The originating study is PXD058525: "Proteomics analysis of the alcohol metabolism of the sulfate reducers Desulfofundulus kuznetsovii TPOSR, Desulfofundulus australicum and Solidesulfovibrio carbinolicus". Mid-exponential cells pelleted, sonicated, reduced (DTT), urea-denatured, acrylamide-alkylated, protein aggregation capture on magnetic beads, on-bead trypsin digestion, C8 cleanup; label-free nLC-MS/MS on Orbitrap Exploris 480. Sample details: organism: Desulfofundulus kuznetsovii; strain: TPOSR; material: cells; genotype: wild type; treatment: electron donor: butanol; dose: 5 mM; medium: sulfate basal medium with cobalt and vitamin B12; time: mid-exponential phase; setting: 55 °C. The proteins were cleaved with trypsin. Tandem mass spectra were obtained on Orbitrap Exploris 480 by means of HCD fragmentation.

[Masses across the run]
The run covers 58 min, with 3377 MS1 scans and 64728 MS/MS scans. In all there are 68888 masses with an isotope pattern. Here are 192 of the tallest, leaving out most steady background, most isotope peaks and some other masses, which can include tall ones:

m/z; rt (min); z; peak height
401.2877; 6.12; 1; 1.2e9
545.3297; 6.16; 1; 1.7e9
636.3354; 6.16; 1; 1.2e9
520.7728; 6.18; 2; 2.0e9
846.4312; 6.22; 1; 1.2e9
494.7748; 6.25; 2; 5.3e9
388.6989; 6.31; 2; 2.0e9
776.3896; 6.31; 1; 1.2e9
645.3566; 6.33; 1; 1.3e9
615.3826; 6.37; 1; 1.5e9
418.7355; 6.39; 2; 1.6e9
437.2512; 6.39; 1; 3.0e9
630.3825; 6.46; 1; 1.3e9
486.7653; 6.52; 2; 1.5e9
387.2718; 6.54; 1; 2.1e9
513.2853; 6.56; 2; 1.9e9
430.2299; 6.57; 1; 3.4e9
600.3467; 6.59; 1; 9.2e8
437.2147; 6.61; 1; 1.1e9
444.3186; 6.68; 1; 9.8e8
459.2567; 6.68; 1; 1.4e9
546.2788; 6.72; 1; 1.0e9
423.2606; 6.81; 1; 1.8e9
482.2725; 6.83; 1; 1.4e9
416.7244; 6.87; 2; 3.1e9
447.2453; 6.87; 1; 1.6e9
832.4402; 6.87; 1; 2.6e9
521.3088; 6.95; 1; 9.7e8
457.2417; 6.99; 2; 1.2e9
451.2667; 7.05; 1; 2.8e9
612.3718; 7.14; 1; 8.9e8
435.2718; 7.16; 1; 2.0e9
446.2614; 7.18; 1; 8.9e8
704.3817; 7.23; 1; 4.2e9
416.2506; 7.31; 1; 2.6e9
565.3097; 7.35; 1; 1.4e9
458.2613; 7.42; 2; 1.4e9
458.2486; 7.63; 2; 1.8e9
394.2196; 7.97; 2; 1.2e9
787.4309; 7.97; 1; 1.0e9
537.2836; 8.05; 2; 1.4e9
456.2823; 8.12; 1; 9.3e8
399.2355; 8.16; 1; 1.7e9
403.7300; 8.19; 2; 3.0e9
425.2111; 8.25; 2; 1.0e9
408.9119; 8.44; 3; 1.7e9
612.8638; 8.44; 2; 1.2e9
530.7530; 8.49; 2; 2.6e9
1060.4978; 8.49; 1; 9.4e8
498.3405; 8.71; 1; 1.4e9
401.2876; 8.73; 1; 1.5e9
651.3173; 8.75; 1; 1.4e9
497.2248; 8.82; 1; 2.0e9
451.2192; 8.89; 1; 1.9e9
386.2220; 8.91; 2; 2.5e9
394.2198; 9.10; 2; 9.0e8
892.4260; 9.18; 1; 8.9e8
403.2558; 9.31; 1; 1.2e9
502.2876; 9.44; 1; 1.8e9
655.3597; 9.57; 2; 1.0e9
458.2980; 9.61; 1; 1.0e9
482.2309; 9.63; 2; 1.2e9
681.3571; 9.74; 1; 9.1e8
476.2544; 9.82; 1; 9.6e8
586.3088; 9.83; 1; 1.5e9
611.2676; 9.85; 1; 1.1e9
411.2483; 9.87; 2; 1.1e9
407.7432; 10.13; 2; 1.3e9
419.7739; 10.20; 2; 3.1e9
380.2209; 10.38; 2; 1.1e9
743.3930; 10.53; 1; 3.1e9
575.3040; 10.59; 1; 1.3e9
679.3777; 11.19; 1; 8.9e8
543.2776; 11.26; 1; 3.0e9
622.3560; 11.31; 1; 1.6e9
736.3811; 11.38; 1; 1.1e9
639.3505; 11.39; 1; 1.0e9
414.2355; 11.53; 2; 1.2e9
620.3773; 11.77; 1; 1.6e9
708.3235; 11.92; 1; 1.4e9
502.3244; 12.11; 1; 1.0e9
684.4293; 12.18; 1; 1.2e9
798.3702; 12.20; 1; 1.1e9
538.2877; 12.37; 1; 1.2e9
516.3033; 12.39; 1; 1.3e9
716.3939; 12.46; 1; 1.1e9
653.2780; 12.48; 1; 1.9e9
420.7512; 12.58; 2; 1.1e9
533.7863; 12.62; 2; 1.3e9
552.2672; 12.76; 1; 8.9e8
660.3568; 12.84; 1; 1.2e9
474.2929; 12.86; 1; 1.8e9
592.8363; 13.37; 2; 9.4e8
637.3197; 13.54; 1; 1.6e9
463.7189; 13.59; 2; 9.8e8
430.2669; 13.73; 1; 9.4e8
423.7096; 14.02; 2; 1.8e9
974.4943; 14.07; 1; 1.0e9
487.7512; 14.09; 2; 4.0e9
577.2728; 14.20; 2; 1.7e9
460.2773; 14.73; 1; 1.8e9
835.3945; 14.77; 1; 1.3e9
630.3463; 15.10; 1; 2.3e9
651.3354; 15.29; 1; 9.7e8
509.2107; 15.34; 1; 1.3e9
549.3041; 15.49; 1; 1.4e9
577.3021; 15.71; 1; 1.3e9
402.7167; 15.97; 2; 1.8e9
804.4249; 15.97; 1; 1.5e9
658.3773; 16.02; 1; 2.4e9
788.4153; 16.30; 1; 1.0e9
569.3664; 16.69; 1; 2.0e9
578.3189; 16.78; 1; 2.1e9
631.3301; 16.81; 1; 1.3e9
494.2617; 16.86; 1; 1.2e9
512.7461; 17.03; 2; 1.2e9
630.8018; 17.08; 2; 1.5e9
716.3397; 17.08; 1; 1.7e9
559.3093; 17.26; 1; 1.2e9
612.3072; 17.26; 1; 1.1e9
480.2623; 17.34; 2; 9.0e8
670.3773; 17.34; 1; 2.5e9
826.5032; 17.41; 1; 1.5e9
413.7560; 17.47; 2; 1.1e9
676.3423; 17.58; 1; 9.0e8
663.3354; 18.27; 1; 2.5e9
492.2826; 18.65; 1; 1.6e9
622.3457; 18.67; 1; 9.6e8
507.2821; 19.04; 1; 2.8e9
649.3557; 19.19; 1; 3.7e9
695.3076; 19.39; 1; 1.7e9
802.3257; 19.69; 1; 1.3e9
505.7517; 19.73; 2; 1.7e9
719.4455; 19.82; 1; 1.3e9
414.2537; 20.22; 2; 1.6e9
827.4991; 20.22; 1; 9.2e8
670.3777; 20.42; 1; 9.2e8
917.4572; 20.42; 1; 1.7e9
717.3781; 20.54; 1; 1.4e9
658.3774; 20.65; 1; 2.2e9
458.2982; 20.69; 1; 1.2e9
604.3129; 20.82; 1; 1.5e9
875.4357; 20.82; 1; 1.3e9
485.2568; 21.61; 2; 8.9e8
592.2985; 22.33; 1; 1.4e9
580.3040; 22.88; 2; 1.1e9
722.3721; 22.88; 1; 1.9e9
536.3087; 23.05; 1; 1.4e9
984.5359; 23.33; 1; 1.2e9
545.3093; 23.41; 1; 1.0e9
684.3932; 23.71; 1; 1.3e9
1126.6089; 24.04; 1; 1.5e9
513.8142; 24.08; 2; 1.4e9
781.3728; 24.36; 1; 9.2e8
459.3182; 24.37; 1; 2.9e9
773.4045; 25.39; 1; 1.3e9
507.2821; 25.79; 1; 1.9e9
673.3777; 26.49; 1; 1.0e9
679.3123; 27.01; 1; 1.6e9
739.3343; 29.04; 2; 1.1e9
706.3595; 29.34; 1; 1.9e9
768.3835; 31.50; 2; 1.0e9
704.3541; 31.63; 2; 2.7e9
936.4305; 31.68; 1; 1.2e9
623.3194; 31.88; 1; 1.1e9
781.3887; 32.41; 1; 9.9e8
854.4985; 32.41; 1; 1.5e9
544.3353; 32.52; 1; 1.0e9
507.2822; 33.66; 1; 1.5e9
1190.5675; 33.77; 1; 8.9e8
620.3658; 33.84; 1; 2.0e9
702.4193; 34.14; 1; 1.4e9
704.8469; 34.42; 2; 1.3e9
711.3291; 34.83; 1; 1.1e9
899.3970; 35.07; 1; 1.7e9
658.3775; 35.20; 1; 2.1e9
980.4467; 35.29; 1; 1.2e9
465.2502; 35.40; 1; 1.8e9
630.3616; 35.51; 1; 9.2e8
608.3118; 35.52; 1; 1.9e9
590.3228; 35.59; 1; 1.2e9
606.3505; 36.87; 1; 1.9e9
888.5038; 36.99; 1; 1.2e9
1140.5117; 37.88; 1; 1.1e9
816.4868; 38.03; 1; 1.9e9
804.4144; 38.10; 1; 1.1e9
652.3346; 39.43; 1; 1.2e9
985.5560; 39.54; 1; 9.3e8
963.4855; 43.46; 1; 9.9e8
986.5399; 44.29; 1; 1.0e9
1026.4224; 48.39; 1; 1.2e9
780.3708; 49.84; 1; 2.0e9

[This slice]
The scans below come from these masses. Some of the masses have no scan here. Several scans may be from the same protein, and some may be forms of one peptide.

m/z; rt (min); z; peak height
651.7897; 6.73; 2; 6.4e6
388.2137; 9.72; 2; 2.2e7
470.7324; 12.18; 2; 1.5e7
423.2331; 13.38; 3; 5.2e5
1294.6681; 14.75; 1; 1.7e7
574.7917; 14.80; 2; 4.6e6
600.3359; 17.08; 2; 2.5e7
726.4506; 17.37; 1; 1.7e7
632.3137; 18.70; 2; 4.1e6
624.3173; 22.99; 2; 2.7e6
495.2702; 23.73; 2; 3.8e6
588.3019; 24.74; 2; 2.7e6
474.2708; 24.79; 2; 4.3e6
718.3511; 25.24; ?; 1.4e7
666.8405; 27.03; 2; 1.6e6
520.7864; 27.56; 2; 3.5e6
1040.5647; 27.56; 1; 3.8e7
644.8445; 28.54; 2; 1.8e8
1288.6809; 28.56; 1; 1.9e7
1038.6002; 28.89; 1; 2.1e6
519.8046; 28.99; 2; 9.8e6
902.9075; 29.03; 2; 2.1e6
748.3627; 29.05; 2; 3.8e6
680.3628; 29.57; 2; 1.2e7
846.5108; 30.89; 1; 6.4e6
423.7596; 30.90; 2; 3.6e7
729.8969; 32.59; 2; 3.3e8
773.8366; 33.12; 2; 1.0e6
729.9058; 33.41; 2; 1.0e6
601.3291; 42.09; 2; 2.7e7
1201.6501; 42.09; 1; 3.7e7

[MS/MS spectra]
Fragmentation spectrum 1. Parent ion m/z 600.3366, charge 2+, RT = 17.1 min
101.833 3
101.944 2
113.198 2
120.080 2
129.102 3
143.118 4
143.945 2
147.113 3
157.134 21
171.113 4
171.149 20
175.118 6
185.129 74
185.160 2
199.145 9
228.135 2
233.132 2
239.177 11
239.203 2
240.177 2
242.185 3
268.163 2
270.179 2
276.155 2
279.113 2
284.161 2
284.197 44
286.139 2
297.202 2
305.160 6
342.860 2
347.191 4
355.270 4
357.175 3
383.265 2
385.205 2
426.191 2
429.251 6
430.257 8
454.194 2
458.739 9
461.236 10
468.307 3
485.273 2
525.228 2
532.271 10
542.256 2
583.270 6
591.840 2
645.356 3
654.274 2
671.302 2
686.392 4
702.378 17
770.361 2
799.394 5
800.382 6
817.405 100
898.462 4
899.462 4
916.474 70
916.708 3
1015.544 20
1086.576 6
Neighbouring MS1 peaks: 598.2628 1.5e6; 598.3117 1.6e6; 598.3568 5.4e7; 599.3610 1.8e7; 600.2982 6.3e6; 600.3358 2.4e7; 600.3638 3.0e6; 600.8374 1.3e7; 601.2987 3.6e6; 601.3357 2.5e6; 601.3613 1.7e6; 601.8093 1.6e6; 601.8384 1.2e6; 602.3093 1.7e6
Possible identities:
  LAVVN[+0.9840]GLANAEK (high, 99%)
From: NAD(P)-dependent iron-only hydrogenase catalytic subunit (SAMN02745219_02958, A0A1M6KRP4, Desulfofundulus thermosubterraneus)
Annotated peaks: 129.102 y1-H2O, 143.118 internal AV-CO, 147.113 y1, 157.134 a2, 171.113 internal AV, 171.149 internal VV-CO, 185.129 b2, 199.145 internal VV, 270.179 internal AVV, 276.155 y2, 284.197 b3, 286.139 internal N[+0.9840]GL, 347.191 y3, 355.270 a4, 357.175 internal N[+0.9840]GLA, 383.265 b4, 385.205 internal AVVN[+0.9840], 458.739 y9 2+, 461.236 y4, 532.271 y5, 645.356 y6, 702.378 y7, 799.394 y8-H2O, 800.382 y8-NH3, 817.405 y8, 898.462 y9-H2O, 899.462 y9-H2O isotope, 916.474 y9, 1015.544 y10, 1086.576 y11

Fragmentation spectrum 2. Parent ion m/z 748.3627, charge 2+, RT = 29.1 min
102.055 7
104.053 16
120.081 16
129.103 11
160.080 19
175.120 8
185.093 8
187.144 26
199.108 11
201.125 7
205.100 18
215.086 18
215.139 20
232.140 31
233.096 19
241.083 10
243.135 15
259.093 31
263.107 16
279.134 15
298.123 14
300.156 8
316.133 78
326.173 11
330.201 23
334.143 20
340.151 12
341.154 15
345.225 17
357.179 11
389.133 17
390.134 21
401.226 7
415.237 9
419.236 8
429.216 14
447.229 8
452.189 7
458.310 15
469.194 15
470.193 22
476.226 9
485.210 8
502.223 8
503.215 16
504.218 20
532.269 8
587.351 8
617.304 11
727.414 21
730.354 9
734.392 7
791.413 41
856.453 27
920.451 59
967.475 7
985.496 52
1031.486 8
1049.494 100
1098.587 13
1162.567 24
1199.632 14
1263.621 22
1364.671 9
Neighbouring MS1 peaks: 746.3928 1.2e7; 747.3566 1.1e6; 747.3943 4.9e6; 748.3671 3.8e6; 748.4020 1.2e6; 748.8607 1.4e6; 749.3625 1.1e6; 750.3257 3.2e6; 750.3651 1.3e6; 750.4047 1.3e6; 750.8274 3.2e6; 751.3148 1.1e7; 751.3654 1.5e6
Possible identities:
  MTTIEEGM[+15.9949]ELLGR (high, 99%)
From: NAD(P)-dependent iron-only hydrogenase catalytic subunit (SAMN02745219_02958, A0A1M6KRP4, Desulfofundulus thermosubterraneus)
Annotated peaks: 102.055 imm(E), 104.053 imm(M), 175.120 y1, 187.144 internal TI-CO, 205.100 a2, 215.086 b2-H2O, 215.139 internal TI, 232.140 y2, 233.096 b2, 241.083 internal EE-H2O, 243.135 internal IE, 259.093 internal EE, 316.133 b3-H2O, 334.143 b3, 345.225 y3, 419.236 a4, 429.216 b4-H2O, 447.229 b4, 458.310 y4, 587.351 y5, 727.414 y7-CH4SO, 734.392 y6, 791.413 y7, 856.453 y8-CH4SO, 920.451 y8, 985.496 y9-CH4SO, 1031.486 y9-H2O, 1049.494 y9, 1162.567 y10, 1199.632 y11-CH4SO, 1263.621 y11, 1364.671 y12

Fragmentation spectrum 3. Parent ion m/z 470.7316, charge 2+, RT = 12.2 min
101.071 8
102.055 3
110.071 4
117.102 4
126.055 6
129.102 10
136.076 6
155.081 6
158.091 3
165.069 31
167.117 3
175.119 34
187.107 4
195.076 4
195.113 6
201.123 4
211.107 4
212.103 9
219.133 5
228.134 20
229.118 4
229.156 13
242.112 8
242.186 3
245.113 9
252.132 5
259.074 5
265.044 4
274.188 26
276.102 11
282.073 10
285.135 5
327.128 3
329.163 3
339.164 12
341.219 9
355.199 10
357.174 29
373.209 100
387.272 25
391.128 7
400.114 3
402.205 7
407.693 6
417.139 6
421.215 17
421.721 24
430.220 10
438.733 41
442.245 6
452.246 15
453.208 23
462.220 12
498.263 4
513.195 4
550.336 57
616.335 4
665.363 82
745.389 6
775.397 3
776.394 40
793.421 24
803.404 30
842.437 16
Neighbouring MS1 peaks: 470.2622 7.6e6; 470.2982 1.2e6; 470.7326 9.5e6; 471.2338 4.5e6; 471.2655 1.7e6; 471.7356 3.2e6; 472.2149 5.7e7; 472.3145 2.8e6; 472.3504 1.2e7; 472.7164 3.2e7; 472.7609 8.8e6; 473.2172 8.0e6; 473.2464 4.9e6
Possible identities:
  M[+15.9949]QDYLVR (high, 99%)
From: Adenosylhomocysteinase (ahcY, A0A1M6EJK1, Desulfofundulus thermosubterraneus)
Annotated peaks: 101.071 imm(Q), 136.076 imm(Y), 158.091 y1-NH3, 175.119 y1, 212.103 b2-CH4SO, 259.074 b2-NH3, 274.188 y2, 276.102 b2, 327.128 b3-CH4SO, 387.272 y3, 391.128 b3, 438.733 precursor-CH4SO 2+, 462.220 precursor-NH3 2+, 550.336 y4, 665.363 y5, 776.394 y6-NH3, 793.421 y6

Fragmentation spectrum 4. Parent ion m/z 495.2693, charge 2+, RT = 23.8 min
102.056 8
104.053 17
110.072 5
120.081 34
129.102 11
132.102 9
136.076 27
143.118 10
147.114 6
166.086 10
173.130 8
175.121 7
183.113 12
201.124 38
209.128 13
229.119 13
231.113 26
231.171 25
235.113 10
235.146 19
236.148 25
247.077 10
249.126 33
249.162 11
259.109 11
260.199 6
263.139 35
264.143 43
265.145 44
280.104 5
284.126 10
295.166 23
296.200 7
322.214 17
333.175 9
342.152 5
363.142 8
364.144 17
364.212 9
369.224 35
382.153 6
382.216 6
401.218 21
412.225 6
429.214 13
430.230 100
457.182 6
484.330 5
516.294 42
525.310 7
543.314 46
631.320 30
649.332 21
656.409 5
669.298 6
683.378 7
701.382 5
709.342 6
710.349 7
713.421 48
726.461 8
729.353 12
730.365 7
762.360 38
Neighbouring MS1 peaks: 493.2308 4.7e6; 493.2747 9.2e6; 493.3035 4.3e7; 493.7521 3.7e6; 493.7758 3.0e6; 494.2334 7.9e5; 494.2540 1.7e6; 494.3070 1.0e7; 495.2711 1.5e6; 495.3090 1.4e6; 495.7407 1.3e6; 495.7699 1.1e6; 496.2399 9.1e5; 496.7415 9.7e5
Possible identities:
  EFGLLPGEK (high, 99%)
From: NAD(P)-dependent iron-only hydrogenase catalytic subunit (SAMN02745219_02958, A0A1M6KRP4, Desulfofundulus thermosubterraneus)
Annotated peaks: 102.056 a1, 120.081 imm(F), 129.102 y1-H2O, 147.114 y1, 249.126 a2, 259.109 b2-H2O, 284.126 internal PGE, 333.175 y3, 412.225 y4-H2O, 429.214 b4-H2O, 430.230 y4, 525.310 y5-H2O, 543.314 y5, 656.409 y6, 713.421 y7

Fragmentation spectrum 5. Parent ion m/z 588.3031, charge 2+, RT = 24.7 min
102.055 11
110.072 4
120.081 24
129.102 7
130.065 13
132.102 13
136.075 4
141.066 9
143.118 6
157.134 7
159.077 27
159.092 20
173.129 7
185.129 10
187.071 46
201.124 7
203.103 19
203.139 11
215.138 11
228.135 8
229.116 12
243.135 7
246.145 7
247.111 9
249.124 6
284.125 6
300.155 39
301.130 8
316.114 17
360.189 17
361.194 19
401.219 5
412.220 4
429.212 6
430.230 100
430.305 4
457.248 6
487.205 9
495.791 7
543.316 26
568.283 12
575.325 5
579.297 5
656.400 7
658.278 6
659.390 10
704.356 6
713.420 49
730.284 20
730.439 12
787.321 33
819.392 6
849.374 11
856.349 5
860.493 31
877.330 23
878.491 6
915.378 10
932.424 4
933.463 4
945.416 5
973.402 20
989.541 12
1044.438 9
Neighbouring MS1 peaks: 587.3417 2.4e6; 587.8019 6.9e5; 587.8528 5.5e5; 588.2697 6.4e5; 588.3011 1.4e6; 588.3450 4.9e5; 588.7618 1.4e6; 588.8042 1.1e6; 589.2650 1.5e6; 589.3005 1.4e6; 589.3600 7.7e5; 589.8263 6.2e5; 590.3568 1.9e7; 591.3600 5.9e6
Against scan 4, the neutral mass is about 186.07 Da heavier. Recurring here: scan 4's y4, y5, y6 and y7.
Possible identities:
  GEEFGLLPGEK (high, 99%)
From: NAD(P)-dependent iron-only hydrogenase catalytic subunit (SAMN02745219_02958, A0A1M6KRP4, Desulfofundulus thermosubterraneus)
Annotated peaks: 102.055 imm(E), 120.081 imm(F), 129.102 y1-H2O, 159.077 a2, 187.071 b2, 284.125 internal PGE, 316.114 b3, 412.220 y4-H2O, 430.230 y4, 543.316 y5, 579.297 precursor-H2O 2+, 656.400 y6, 713.420 y7, 860.493 y8, 989.541 y9

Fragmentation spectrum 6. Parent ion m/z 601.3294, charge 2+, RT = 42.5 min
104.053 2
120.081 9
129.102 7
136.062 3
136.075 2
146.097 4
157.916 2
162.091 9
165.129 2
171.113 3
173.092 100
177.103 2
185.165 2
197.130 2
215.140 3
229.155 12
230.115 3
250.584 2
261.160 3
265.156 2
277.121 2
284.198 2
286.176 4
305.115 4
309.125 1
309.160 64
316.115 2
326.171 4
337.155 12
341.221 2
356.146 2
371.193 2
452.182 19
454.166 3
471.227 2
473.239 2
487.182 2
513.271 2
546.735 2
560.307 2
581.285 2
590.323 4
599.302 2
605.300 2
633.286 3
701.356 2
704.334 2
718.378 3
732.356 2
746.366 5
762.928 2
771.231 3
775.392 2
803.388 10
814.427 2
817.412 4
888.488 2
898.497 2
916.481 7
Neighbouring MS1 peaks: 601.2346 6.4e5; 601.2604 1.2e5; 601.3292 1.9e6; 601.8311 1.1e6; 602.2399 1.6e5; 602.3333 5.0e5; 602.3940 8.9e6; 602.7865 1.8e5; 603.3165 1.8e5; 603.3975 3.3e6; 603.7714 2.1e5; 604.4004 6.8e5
Possible identities:
  VAIGEEFGLLPG (high, 99%)
From: NAD(P)-dependent iron-only hydrogenase catalytic subunit (SAMN02745219_02958, A0A1M6KRP4, Desulfofundulus thermosubterraneus)
Annotated peaks: 120.081 imm(F), 171.113 b2, 173.092 y2, 284.198 b3, 286.176 y3, 316.115 internal GEE, 341.221 b4, 371.193 internal AIGE, 581.285 b6-H2O, 599.302 b6, 718.378 a7, 746.366 b7, 803.388 b8, 888.488 a9, 916.481 b9

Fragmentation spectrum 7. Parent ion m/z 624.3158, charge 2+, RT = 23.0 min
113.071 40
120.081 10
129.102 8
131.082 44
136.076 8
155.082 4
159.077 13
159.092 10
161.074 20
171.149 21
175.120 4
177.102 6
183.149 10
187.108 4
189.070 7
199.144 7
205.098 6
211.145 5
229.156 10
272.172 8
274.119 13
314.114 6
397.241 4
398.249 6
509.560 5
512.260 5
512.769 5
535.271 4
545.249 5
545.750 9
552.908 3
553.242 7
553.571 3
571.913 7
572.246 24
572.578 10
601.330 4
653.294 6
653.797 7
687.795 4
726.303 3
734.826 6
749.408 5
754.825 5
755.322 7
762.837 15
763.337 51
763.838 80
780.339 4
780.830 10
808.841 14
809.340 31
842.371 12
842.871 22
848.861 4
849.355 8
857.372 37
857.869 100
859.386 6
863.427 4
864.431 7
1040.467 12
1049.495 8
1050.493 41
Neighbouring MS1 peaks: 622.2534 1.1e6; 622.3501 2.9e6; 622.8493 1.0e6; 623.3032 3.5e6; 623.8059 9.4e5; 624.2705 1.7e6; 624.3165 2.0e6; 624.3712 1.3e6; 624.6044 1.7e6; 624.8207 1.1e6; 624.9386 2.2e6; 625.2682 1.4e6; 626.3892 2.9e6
Possible identities:
  VVGEDFSELPR (fairly high, 90%)
From: 2-aminobenzoate-CoA ligase (SAMN02745219_01134, A0A1M6E7H3, Desulfofundulus thermosubterraneus)
Annotated peaks: 120.081 imm(F), 171.149 a2, 175.120 y1, 199.144 b2, 272.172 y2, 601.330 y5, 863.427 y7, 1049.495 y9

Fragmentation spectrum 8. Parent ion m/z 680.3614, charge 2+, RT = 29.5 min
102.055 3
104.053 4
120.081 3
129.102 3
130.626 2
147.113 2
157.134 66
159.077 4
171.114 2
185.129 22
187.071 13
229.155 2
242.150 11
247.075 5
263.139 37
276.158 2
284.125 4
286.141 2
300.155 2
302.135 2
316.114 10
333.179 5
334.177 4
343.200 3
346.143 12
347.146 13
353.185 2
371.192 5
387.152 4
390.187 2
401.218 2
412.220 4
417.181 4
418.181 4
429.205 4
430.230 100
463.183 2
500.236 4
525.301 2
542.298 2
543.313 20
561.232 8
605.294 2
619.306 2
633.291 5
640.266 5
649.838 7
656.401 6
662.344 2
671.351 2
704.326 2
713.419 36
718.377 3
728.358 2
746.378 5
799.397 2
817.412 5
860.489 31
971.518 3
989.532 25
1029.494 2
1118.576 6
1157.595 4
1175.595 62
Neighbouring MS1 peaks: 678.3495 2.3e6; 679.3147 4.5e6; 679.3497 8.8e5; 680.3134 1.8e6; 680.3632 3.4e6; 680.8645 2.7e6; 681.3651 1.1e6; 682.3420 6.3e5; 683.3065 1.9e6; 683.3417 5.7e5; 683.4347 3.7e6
Relative to scan 5, the neutral mass is about 184.12 Da heavier. Recurring here: that scan's y4, y5, y6, y7, y8 and y9. Shifted by that mass: that scan's b2 to 371.192 (b4 here), b3 to 500.236 (b5 here).
Possible identities:
  AIGEEFGLLPGEK (high, 99%)
From: NAD(P)-dependent iron-only hydrogenase catalytic subunit (SAMN02745219_02958, A0A1M6KRP4, Desulfofundulus thermosubterraneus)
Annotated peaks: 102.055 imm(E), 120.081 imm(F), 129.102 y1-H2O, 147.113 y1, 157.134 a2, 159.077 internal GE-CO, 171.114 internal IG, 185.129 b2, 187.071 internal GE, 242.150 b3, 276.158 y2, 284.125 internal PGE, 300.155 internal IGE, 316.114 internal GEE, 333.179 y3, 343.200 a4, 353.185 b4-H2O, 371.192 b4, 412.220 y4-H2O, 430.230 y4, 463.183 internal GEEF, 500.236 b5, 525.301 y5-H2O, 543.313 y5, 656.401 y6, 671.351 precursor-H2O 2+, 704.326 b7, 713.419 y7, 799.397 b8-H2O, 817.412 b8, 860.489 y8, 971.518 y9-H2O, 989.532 y9, 1118.576 y10, 1157.595 y11-H2O, 1175.595 y11

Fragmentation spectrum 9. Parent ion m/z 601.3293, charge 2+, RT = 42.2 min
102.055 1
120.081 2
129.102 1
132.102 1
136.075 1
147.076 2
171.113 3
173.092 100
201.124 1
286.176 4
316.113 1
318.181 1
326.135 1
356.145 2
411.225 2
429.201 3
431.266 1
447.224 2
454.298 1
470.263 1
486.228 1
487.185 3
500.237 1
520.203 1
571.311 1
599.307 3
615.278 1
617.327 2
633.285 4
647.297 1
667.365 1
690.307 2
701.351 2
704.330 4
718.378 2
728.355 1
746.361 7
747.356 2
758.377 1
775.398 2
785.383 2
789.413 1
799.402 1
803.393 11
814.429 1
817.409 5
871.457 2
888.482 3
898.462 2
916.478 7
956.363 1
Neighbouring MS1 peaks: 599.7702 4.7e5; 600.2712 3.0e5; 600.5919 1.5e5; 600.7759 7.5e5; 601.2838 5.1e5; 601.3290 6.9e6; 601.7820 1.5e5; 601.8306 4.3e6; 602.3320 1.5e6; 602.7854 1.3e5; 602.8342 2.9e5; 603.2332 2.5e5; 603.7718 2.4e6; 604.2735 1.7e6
The same precursor as scan 6 and at about the same time. Shared peaks include scan 6's b2, b6, b8, b9, y2 and y3.
Possible identities:
  VAIGEEFGLLPG (high, 99%)
From: NAD(P)-dependent iron-only hydrogenase catalytic subunit (SAMN02745219_02958, A0A1M6KRP4, Desulfofundulus thermosubterraneus)
Annotated peaks: 102.055 imm(E), 120.081 imm(F), 171.113 b2, 173.092 y2, 286.176 y3, 316.113 internal GEE, 318.181 internal FGL, 429.201 internal IGEE, 431.266 internal FGLL, 447.224 internal EFGL, 470.263 b5, 571.311 a6, 599.307 b6, 728.355 b7-H2O, 775.398 a8, 785.383 b8-H2O, 803.393 b8, 888.482 a9, 898.462 b9-H2O, 916.478 b9

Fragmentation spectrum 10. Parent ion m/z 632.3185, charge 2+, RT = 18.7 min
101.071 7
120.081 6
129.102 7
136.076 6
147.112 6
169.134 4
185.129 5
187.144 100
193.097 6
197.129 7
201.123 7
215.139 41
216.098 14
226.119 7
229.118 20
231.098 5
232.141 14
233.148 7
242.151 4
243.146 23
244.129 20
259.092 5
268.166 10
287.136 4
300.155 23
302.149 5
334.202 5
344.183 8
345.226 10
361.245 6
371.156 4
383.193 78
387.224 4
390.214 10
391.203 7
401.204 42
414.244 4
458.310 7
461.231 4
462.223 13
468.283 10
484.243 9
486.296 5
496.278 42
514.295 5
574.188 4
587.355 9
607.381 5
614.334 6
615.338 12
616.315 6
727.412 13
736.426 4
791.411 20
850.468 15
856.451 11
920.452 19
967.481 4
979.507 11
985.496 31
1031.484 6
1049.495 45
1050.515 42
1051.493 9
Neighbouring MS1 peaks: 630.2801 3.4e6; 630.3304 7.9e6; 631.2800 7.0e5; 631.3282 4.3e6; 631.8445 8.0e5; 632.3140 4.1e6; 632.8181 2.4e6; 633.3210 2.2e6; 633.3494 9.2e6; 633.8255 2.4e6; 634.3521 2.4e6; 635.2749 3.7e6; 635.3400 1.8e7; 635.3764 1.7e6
Relative to scan 2, this peptide measures about 232.09 Da lighter. Recurring here: that scan's y2, y3, y4, y5, y7, y8 and y9. Shifted by that mass: that scan's b4 to 215.139 (b2 here).
Possible identities:
  TIEEGM[+15.9949]ELLGR (high, 99%)
From: NAD(P)-dependent iron-only hydrogenase catalytic subunit (SAMN02745219_02958, A0A1M6KRP4, Desulfofundulus thermosubterraneus)
Annotated peaks: 187.144 a2, 197.129 b2-H2O, 215.139 b2, 232.141 y2, 344.183 b3, 345.226 y3, 458.310 y4, 587.355 y5, 727.412 y7-CH4SO, 791.411 y7, 856.451 y8-CH4SO, 920.452 y8, 985.496 y9-CH4SO, 1031.484 y9-H2O, 1049.495 y9

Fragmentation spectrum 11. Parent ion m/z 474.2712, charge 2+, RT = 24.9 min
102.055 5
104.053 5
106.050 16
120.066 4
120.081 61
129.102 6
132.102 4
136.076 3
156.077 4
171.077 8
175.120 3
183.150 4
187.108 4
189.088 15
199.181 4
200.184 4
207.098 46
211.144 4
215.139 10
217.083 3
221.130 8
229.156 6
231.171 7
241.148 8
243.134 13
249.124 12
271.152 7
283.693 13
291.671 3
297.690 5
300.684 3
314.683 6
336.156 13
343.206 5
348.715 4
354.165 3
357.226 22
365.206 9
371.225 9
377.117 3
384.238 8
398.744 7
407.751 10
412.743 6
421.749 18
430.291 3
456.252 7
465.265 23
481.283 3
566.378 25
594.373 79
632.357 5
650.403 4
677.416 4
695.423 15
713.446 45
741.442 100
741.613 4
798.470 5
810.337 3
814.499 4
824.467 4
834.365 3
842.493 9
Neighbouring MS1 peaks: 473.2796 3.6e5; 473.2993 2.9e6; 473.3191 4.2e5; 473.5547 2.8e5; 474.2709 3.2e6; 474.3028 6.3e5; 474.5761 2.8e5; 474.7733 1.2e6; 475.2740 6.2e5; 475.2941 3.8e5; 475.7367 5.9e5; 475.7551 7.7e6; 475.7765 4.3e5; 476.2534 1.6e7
Possible identities:
  GGRLPLFTS (high, 99%)
From: NAD(P)-dependent iron-only hydrogenase catalytic subunit (SAMN02745219_02958, A0A1M6KRP4, Desulfofundulus thermosubterraneus)
Annotated peaks: 106.050 y1, 120.081 imm(F), 183.150 internal LP-CO, 189.088 y2-H2O, 207.098 y2, 211.144 internal LP, 221.130 internal FT-CO, 241.148 b5 2+, 249.124 internal FT, 271.152 b3, 297.690 b6 2+, 336.156 y3-H2O, 354.165 y3, 371.225 b7 2+, 384.238 b4, 412.743 b8-H2O 2+, 421.749 b8 2+, 465.265 precursor-H2O 2+, 566.378 a6, 594.373 b6, 713.446 a7, 741.442 b7, 814.499 a8, 842.493 b8

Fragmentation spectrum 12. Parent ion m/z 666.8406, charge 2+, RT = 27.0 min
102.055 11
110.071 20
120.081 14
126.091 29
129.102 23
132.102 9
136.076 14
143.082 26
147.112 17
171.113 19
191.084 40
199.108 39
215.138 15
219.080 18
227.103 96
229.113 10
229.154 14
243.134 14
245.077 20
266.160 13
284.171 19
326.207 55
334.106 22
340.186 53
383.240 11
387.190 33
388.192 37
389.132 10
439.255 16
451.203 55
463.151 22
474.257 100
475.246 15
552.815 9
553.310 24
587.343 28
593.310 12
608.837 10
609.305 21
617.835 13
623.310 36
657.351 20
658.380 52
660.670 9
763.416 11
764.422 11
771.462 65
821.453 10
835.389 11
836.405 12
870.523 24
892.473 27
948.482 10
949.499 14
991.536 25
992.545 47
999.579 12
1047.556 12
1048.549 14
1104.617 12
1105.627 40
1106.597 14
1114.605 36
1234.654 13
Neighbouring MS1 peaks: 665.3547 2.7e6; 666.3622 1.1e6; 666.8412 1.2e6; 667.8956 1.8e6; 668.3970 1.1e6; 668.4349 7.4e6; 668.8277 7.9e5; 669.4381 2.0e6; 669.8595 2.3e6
Possible identities:
  SMDEVLALPTEK (high, 99%)
From: Methylmalonyl-CoA mutase, N-terminal domain (SAMN02745219_00704, A0A1M6CJN3, Desulfofundulus thermosubterraneus)
Annotated peaks: 102.055 imm(E), 129.102 y1-H2O, 147.112 y1, 191.084 a2, 219.080 b2, 334.106 b3, 463.151 b4, 474.257 y4, 587.343 y5, 658.380 y6, 771.462 y7, 870.523 y8, 999.579 y9, 1114.605 y10

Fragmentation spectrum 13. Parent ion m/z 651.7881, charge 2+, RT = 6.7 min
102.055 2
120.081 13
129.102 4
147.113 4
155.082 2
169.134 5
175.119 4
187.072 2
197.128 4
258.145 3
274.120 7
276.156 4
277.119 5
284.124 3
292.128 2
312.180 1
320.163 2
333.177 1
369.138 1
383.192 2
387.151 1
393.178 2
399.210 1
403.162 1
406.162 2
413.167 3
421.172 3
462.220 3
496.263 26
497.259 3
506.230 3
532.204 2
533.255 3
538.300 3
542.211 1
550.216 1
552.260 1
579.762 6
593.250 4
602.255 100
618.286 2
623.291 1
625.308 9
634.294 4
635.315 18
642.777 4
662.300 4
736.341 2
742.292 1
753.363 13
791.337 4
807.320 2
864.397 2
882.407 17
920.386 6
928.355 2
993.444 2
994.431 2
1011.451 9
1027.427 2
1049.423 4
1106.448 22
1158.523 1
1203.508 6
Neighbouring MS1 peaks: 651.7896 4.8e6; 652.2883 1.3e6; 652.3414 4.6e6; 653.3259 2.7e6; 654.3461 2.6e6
Possible identities:
  VPGEEEAGEEKE (high, 99%)
From: Large ribosomal subunit protein bL25 (rplY, A0A1M6CVA3, Desulfofundulus thermosubterraneus)
Annotated peaks: 102.055 imm(E), 155.082 internal PG, 169.134 a2, 187.072 internal GE, 197.128 b2, 258.145 y2-H2O, 276.156 y2, 284.124 internal PGE, 383.192 b4, 387.151 internal EEAG, 413.167 internal PGEE, 542.211 internal PGEEE, 593.250 y11-H2O 2+, 602.255 y11 2+, 642.777 precursor-H2O 2+, 662.300 y6, 791.337 y7, 920.386 y8, 1027.427 b10, 1049.423 y9, 1106.448 y10, 1203.508 y11

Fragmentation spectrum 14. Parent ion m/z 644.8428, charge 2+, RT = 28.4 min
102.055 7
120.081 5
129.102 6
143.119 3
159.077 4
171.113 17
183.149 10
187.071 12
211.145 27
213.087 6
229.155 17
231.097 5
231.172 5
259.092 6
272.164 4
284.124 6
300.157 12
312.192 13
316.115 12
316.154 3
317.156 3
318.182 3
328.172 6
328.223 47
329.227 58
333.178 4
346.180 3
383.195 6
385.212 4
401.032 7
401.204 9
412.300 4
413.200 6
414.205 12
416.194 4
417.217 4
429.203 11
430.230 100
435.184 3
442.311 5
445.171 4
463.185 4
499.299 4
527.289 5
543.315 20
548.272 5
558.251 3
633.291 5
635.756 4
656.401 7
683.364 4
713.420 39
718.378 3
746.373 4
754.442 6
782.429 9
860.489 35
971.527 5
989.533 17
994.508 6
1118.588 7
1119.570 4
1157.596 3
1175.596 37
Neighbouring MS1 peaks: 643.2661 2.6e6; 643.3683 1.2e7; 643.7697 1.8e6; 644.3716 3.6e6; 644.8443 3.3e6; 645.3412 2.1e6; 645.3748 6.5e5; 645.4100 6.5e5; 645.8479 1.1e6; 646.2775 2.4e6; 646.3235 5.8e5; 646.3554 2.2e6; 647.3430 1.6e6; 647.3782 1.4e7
Against scan 8, the neutral mass is about 71.04 Da lighter. Shared peaks include that scan's y3, y4, y5, y6, y7, y8, y9 and y11. Shifted by that mass: that scan's b3 to 171.113 (b2 here), b4 to 300.157 (b3 here), b5 to 429.203 (b4 here), b7 to 633.291 (b6 here), b8 to 746.373 (b7 here).
Possible identities:
  IGEEFGLLPGEK (high, 99%)
From: NAD(P)-dependent iron-only hydrogenase catalytic subunit (SAMN02745219_02958, A0A1M6KRP4, Desulfofundulus thermosubterraneus)
Annotated peaks: 102.055 imm(E), 120.081 imm(F), 129.102 y1-H2O, 143.119 a2, 159.077 internal GE-CO, 171.113 b2, 183.149 internal LP-CO, 187.071 internal GE, 211.145 internal LP, 231.097 internal EE-CO, 259.092 internal EE, 272.164 a3, 284.124 internal PGE, 300.157 b3, 316.115 internal GEE, 316.154 y3-NH3, 318.182 internal FGL, 333.178 y3, 401.204 a4, 413.200 y4-NH3, 429.203 b4, 430.230 y4, 463.185 internal GEEF, 543.315 y5, 633.291 b6, 656.401 y6, 713.420 y7, 718.378 a7, 746.373 b7, 860.489 y8, 971.527 y9-H2O, 989.533 y9, 1157.596 y11-H2O, 1175.596 y11

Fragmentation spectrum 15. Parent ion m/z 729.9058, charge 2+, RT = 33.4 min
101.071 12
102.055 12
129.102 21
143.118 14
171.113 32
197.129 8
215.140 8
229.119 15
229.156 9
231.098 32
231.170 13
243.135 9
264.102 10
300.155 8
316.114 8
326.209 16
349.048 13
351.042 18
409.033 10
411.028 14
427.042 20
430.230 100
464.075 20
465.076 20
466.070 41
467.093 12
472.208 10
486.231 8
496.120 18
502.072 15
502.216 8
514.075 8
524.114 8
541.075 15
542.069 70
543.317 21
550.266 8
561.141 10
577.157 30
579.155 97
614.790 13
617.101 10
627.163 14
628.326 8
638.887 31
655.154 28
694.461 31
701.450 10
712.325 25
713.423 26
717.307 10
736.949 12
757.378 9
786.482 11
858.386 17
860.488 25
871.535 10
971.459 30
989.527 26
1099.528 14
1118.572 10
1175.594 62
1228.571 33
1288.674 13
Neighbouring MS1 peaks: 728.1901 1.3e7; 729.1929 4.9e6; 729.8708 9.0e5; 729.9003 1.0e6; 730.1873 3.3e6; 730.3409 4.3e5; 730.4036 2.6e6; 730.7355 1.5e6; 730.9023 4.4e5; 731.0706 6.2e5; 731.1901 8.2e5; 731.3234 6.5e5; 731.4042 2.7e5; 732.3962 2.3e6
Against scan 8, the neutral mass is about 99.09 Da heavier. Shared peaks include that scan's y4, y5, y7, y8, y9, y10 and y11.
Possible identities:
  VAIGEEFGLLPGEK (fairly high, 90%)
From: NAD(P)-dependent iron-only hydrogenase catalytic subunit (SAMN02745219_02958, A0A1M6KRP4, Desulfofundulus thermosubterraneus)
Annotated peaks: 102.055 imm(E), 129.102 y1-H2O, 143.118 a2, 171.113 b2, 300.155 internal IGE, 316.114 internal GEE, 430.230 y4, 543.317 y5, 713.423 y7, 860.488 y8, 989.527 y9, 1118.572 y10, 1175.594 y11, 1288.674 y12

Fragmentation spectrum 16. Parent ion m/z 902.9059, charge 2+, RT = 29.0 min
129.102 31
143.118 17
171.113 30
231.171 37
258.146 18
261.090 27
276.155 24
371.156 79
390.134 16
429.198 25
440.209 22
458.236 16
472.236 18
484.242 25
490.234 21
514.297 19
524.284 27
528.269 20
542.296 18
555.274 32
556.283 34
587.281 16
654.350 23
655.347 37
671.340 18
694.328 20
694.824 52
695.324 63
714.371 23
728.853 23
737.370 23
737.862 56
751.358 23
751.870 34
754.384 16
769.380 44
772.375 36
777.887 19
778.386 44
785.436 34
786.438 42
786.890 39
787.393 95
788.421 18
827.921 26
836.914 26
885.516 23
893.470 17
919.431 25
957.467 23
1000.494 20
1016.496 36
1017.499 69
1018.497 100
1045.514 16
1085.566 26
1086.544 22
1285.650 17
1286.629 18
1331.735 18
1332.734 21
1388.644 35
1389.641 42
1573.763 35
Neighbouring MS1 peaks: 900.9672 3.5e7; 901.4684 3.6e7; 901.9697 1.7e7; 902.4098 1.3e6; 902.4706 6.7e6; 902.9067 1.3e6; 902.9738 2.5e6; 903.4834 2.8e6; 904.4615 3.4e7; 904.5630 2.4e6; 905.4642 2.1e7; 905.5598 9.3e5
Possible identities:
  MEEEAEKYFEEIEK isolated at M+1 (medium, 80%)
From: Methylmalonyl-CoA mutase, N-terminal domain (SAMN02745219_00704, A0A1M6CJN3, Desulfofundulus thermosubterraneus), if the peptide is right
Annotated peaks: 129.102 y1-H2O, 258.146 y2-H2O, 261.090 b2, 276.155 y2, 390.134 b3, 772.375 y12 2+, 957.467 y7, 1085.566 y8, 1285.650 y10

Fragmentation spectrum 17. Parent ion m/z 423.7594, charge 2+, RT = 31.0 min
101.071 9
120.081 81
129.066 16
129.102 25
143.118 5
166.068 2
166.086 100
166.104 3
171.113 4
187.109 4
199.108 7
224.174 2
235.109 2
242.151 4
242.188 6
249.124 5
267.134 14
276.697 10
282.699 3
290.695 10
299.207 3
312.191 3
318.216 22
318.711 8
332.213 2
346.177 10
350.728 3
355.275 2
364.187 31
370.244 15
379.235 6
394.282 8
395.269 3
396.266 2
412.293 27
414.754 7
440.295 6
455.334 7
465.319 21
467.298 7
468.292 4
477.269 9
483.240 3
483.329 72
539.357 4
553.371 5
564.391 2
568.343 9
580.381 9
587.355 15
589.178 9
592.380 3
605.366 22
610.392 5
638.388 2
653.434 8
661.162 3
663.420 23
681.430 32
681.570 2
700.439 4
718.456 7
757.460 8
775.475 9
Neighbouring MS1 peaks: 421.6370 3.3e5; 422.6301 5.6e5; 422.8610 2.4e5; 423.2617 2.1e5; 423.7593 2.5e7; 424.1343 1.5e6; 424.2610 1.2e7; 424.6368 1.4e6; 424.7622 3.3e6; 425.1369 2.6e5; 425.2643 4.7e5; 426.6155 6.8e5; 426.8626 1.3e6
Possible identities:
  AGIKLPTF (high, 99%)
From: NAD(P)-dependent iron-only hydrogenase catalytic subunit (SAMN02745219_02958, A0A1M6KRP4, Desulfofundulus thermosubterraneus)
Annotated peaks: 101.071 a2, 120.081 imm(F), 129.066 b2, 143.118 internal GI-CO, 166.086 y1, 171.113 internal GI, 199.108 internal PT, 242.151 b3, 242.188 internal IK, 249.124 y2-H2O, 267.134 y2, 290.695 b6 2+, 299.207 internal GIK, 312.191 internal LPT, 332.213 b7-H2O 2+, 346.177 y3-H2O, 364.187 y3, 370.244 b4, 379.235 y7-H2O 2+, 412.293 internal GIKL, 414.754 precursor-H2O 2+, 455.334 a5, 465.319 b5-H2O, 477.269 y4, 483.329 b5, 580.381 b6, 587.355 y5-H2O, 605.366 y5, 653.434 a7, 663.420 b7-H2O, 681.430 b7, 700.439 y6-H2O, 718.456 y6, 757.460 y7-H2O, 775.475 y7

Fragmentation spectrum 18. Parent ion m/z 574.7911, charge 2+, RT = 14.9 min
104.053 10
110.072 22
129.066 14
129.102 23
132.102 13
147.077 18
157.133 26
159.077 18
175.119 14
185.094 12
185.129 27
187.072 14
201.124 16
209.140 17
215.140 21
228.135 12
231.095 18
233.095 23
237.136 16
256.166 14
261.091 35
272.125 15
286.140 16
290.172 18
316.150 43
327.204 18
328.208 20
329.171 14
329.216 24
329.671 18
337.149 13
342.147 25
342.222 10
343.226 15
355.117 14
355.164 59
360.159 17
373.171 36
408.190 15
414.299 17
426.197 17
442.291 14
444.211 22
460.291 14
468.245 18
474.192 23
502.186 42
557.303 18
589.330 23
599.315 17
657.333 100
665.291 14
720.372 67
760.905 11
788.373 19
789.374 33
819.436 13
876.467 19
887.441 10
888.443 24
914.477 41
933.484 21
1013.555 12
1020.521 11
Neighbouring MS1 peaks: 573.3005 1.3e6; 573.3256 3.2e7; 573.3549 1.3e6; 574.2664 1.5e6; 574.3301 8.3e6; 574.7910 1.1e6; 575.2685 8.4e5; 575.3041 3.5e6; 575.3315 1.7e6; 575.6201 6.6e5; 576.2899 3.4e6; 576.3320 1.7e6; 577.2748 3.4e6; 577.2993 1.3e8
Possible identities:
  GASGGVMESVVR (fairly high, 90%)
From: NAD(P)-dependent iron-only hydrogenase catalytic subunit (SAMN02745219_02958, A0A1M6KRP4, Desulfofundulus thermosubterraneus)
Annotated peaks: 104.053 imm(M), 129.066 b2, 175.119 y1, 460.291 y4, 589.330 y5, 720.372 y6, 819.436 y7, 876.467 y8, 933.484 y9, 1020.521 y10

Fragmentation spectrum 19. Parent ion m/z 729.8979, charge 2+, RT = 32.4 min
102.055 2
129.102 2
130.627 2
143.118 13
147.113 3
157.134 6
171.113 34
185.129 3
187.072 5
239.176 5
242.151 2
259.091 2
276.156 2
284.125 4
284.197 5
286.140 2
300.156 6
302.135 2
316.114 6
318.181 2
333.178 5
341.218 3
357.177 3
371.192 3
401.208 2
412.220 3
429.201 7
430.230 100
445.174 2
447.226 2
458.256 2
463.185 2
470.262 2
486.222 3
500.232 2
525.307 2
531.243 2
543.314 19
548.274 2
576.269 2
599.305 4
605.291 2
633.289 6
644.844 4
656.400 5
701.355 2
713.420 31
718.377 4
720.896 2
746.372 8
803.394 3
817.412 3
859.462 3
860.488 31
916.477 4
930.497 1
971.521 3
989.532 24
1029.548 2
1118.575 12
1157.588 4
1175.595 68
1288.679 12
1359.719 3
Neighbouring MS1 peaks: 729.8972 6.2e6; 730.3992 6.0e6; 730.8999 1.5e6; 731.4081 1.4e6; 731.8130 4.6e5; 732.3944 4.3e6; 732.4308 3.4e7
The same precursor as scan 15. The peaks in common include that scan's y4, y5, y7, y8, y9, y10, y11 and y12.
Possible identities:
  VAIGEEFGLLPGEK (high, 99%)
From: NAD(P)-dependent iron-only hydrogenase catalytic subunit (SAMN02745219_02958, A0A1M6KRP4, Desulfofundulus thermosubterraneus)
Annotated peaks: 102.055 imm(E), 129.102 y1-H2O, 143.118 a2, 147.113 y1, 157.134 internal AI-CO, 171.113 b2, 185.129 internal AI, 187.072 internal GE, 242.151 internal AIG, 259.091 internal EE, 276.156 y2, 284.125 internal PGE, 284.197 b3, 300.156 internal IGE, 316.114 internal GEE, 318.181 internal FGL, 333.178 y3, 341.218 b4, 371.192 internal AIGE, 412.220 y4-H2O, 429.201 internal IGEE, 430.230 y4, 447.226 internal EFGL, 463.185 internal GEEF, 470.262 b5, 525.307 y5-H2O, 543.314 y5, 599.305 b6, 644.844 y12 2+, 656.400 y6, 713.420 y7, 718.377 a7, 720.896 precursor-H2O 2+, 746.372 b7, 803.394 b8, 860.488 y8, 916.477 b9, 971.521 y9-H2O, 989.532 y9, 1118.575 y10, 1157.588 y11-H2O, 1175.595 y11, 1288.679 y12, 1359.719 y13

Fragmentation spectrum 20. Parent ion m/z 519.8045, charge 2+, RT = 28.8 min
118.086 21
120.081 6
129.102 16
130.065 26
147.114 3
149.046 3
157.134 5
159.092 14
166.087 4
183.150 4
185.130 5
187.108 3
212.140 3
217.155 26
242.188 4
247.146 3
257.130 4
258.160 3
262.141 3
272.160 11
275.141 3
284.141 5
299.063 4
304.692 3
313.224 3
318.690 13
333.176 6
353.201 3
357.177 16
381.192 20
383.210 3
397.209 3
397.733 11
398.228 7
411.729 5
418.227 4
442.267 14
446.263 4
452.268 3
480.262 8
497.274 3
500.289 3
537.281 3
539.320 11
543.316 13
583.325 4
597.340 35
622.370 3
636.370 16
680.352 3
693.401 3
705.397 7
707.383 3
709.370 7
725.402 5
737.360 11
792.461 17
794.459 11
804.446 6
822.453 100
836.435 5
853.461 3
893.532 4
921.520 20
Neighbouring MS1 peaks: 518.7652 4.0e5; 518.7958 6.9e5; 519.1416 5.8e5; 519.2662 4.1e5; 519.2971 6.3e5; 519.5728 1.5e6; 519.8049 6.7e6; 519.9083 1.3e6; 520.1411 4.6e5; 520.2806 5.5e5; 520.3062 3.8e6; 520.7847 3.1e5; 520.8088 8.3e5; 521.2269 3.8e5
Possible identities:
  IKAEPPWVV (high, 99%)
From: NAD(P)-dependent iron-only hydrogenase catalytic subunit (SAMN02745219_02958, A0A1M6KRP4, Desulfofundulus thermosubterraneus)
Annotated peaks: 118.086 y1, 159.092 imm(W), 217.155 y2, 242.188 b2, 284.141 internal PW, 313.224 b3, 318.690 b6 2+, 381.192 internal PPW, 383.210 internal PWV, 411.729 b7 2+, 442.267 b4, 480.262 internal PPWV, 500.289 y4, 539.320 b5, 597.340 y5, 636.370 b6, 794.459 a7, 804.446 b7-H2O, 822.453 b7, 921.520 b8

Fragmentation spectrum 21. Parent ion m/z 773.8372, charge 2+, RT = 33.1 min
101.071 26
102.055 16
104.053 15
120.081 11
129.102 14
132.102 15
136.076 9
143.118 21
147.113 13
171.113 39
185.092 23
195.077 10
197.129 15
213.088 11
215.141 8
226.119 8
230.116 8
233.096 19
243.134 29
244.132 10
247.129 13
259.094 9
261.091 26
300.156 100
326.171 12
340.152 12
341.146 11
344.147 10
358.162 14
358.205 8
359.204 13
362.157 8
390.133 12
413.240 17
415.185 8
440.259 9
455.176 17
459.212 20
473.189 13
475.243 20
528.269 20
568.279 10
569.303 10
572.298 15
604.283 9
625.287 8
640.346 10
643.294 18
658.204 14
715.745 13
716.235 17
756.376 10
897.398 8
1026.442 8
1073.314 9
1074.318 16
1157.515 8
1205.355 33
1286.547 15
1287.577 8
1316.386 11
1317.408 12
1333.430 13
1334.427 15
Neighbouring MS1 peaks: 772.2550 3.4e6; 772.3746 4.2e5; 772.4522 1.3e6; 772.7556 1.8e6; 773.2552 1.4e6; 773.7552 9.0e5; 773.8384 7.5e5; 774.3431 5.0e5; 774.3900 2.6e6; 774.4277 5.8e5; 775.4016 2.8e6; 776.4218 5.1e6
Possible identities:
  MEEEAEKYFEEI (low, 55%)
From: Methylmalonyl-CoA mutase, N-terminal domain (SAMN02745219_00704, A0A1M6CJN3, Desulfofundulus thermosubterraneus), if the peptide is right
Annotated peaks: 102.055 imm(E), 104.053 imm(M), 120.081 imm(F), 132.102 y1, 136.076 imm(Y), 233.096 a2, 243.134 y2-H2O, 261.091 b2, 390.133 b3, 1157.515 y9

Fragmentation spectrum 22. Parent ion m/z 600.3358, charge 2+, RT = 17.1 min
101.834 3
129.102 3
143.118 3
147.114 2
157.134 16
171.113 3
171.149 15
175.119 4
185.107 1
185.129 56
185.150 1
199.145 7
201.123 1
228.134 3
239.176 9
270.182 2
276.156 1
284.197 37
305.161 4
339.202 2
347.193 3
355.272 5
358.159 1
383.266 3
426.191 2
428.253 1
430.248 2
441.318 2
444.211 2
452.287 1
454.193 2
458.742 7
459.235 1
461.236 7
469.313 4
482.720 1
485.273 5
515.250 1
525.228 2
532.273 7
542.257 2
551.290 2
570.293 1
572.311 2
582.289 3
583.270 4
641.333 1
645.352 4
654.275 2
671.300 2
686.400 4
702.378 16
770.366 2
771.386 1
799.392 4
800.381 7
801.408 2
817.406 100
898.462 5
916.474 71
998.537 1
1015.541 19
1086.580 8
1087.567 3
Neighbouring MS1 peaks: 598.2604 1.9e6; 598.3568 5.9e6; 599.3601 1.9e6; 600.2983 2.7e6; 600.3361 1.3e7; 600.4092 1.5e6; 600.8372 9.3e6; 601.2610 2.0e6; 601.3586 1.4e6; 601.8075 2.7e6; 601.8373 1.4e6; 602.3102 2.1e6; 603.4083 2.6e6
The same precursor as scan 1 and at about the same time. The peaks in common include that scan's y5, y6, y7, y8, y9, y9 2+, y10 and y11.
Possible identities:
  LAVVN[+0.9840]GLANAEK (high, 99%)
From: NAD(P)-dependent iron-only hydrogenase catalytic subunit (SAMN02745219_02958, A0A1M6KRP4, Desulfofundulus thermosubterraneus)
Annotated peaks: 129.102 y1-H2O, 143.118 internal AV-CO, 147.114 y1, 157.134 a2, 171.113 internal AV, 171.149 internal VV-CO, 185.129 b2, 199.145 internal VV, 270.182 internal AVV, 276.156 y2, 284.197 b3, 347.193 y3, 355.272 a4, 383.266 b4, 444.211 y4-NH3, 458.742 y9 2+, 461.236 y4, 515.250 y5-NH3, 532.273 y5, 645.352 y6, 702.378 y7, 799.392 y8-H2O, 800.381 y8-NH3, 817.406 y8, 898.462 y9-H2O, 916.474 y9, 1015.541 y10, 1086.580 y11

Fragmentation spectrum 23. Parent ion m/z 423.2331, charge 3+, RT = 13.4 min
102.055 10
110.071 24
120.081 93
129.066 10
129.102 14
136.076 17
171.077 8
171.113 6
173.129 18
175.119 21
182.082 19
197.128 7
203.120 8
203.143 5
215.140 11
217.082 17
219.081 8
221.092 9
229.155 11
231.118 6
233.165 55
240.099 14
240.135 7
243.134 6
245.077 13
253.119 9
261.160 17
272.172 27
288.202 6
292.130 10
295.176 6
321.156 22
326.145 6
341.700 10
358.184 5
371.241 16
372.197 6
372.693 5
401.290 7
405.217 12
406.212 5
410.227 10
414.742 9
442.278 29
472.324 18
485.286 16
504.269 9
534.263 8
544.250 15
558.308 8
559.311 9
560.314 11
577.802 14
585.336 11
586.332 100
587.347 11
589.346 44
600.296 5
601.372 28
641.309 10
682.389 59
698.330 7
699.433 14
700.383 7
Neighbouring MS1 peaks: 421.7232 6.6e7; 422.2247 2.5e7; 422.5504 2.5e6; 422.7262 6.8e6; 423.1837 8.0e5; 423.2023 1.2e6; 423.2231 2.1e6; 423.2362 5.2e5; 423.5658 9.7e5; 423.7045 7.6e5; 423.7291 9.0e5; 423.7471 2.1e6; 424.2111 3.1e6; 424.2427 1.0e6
Possible identities:
  LFSTHPPIAER (high, 99%)
From: Protease HtpX homolog (htpX, A0A1M6MHD0, Desulfofundulus thermosubterraneus)
Annotated peaks: 102.055 imm(E), 110.071 imm(H), 120.081 imm(F), 175.119 y1, 233.165 a2, 261.160 b2, 326.145 internal STH, 341.700 y6 2+, 410.227 y7 2+, 504.269 y9 2+, 577.802 y10 2+, 585.336 y5, 682.389 y6

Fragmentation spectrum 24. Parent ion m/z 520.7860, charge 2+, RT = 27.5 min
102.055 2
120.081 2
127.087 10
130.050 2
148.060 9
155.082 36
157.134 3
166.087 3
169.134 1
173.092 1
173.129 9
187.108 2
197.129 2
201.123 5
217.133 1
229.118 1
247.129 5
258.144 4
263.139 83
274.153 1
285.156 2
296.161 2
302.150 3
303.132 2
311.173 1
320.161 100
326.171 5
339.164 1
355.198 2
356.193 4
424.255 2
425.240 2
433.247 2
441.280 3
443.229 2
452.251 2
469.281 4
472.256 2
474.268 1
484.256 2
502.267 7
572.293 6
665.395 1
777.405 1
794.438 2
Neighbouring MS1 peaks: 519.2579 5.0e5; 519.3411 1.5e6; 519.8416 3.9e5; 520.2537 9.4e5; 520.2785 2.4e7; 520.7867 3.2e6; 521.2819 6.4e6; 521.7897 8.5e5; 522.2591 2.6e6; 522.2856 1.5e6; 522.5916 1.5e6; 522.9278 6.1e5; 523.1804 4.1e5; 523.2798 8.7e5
Possible identities:
  AIGNIPVEVE (fairly high, 90%)
From: Large ribosomal subunit protein bL25 (rplY, A0A1M6CVA3, Desulfofundulus thermosubterraneus)
Annotated peaks: 102.055 imm(E), 130.050 y1-H2O, 148.060 y1, 157.134 a2, 229.118 y2-H2O, 247.129 y2, 339.164 b4-NH3, 356.193 b4, 441.280 a5, 452.251 b5-NH3, 469.281 b5, 572.293 y5, 665.395 b7, 777.405 b8-NH3, 794.438 b8

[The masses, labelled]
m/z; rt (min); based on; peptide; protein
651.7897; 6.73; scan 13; VPGEEEAGEEKE; rplY
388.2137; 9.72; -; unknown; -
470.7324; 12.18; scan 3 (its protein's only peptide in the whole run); M[+15.9949]QDYLVR; ahcY (rests on one peptide)
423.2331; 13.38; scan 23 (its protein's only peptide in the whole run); LFSTHPPIAER; htpX (rests on one peptide)
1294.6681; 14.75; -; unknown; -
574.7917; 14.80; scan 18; GASGGVMESVVR; NAD(P)-dependent iron-only hydrogenase catalytic subunit (A0A1M6KRP4)
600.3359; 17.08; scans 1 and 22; LAVVN[+0.9840]GLANAEK; NAD(P)-dependent iron-only hydrogenase catalytic subunit (A0A1M6KRP4)
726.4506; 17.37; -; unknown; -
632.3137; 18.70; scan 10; TIEEGM[+15.9949]ELLGR; NAD(P)-dependent iron-only hydrogenase catalytic subunit (A0A1M6KRP4)
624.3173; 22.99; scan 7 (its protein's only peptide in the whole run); VVGEDFSELPR; 2-aminobenzoate-CoA ligase (A0A1M6E7H3) (rests on one peptide)
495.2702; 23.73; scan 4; EFGLLPGEK; NAD(P)-dependent iron-only hydrogenase catalytic subunit (A0A1M6KRP4)
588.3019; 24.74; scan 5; GEEFGLLPGEK; NAD(P)-dependent iron-only hydrogenase catalytic subunit (A0A1M6KRP4)
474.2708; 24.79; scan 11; GGRLPLFTS; NAD(P)-dependent iron-only hydrogenase catalytic subunit (A0A1M6KRP4)
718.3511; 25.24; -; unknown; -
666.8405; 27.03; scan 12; SMDEVLALPTEK; Methylmalonyl-CoA mutase, N-terminal domain (A0A1M6CJN3)
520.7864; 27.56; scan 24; AIGNIPVEVE; rplY
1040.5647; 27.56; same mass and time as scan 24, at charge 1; AIGNIPVEVE; rplY
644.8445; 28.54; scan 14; IGEEFGLLPGEK; NAD(P)-dependent iron-only hydrogenase catalytic subunit (A0A1M6KRP4)
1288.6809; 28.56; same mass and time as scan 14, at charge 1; IGEEFGLLPGEK; NAD(P)-dependent iron-only hydrogenase catalytic subunit (A0A1M6KRP4)
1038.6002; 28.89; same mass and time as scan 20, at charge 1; IKAEPPWVV; NAD(P)-dependent iron-only hydrogenase catalytic subunit (A0A1M6KRP4)
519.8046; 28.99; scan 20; IKAEPPWVV; NAD(P)-dependent iron-only hydrogenase catalytic subunit (A0A1M6KRP4)
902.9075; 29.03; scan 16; MEEEAEKYFEEIEK isolated at M+1 (uncertain); Methylmalonyl-CoA mutase, N-terminal domain (A0A1M6CJN3), if the peptide is right
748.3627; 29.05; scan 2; MTTIEEGM[+15.9949]ELLGR; NAD(P)-dependent iron-only hydrogenase catalytic subunit (A0A1M6KRP4)
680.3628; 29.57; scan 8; AIGEEFGLLPGEK; NAD(P)-dependent iron-only hydrogenase catalytic subunit (A0A1M6KRP4)
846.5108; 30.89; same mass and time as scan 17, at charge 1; AGIKLPTF; NAD(P)-dependent iron-only hydrogenase catalytic subunit (A0A1M6KRP4)
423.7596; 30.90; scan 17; AGIKLPTF; NAD(P)-dependent iron-only hydrogenase catalytic subunit (A0A1M6KRP4)
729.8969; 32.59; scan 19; VAIGEEFGLLPGEK; NAD(P)-dependent iron-only hydrogenase catalytic subunit (A0A1M6KRP4)
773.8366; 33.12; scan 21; MEEEAEKYFEEI (uncertain); Methylmalonyl-CoA mutase, N-terminal domain (A0A1M6CJN3), if the peptide is right
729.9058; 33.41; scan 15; VAIGEEFGLLPGEK; NAD(P)-dependent iron-only hydrogenase catalytic subunit (A0A1M6KRP4)
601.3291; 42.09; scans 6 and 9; VAIGEEFGLLPG; NAD(P)-dependent iron-only hydrogenase catalytic subunit (A0A1M6KRP4)
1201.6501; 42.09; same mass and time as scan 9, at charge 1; VAIGEEFGLLPG; NAD(P)-dependent iron-only hydrogenase catalytic subunit (A0A1M6KRP4)

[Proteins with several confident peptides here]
- Scans 1, 2, 4, 5, 6, 8, 9, 10, 11, 14, 15, 17, 18, 19, 20 and 22: 13 peptides of NAD(P)-dependent iron-only hydrogenase catalytic subunit (SAMN02745219_02958, A0A1M6KRP4, Desulfofundulus thermosubterraneus). These scans cover residues 32-39, 239-252, 278-290, 294-302, 422-433, 472-483 and 670-678 of its 678 residues.
- Scans 13 and 24: 2 peptides of Large ribosomal subunit protein bL25 (rplY, A0A1M6CVA3, Desulfofundulus thermosubterraneus). These scans cover residues 35-44 and 191-202 of its 210 residues.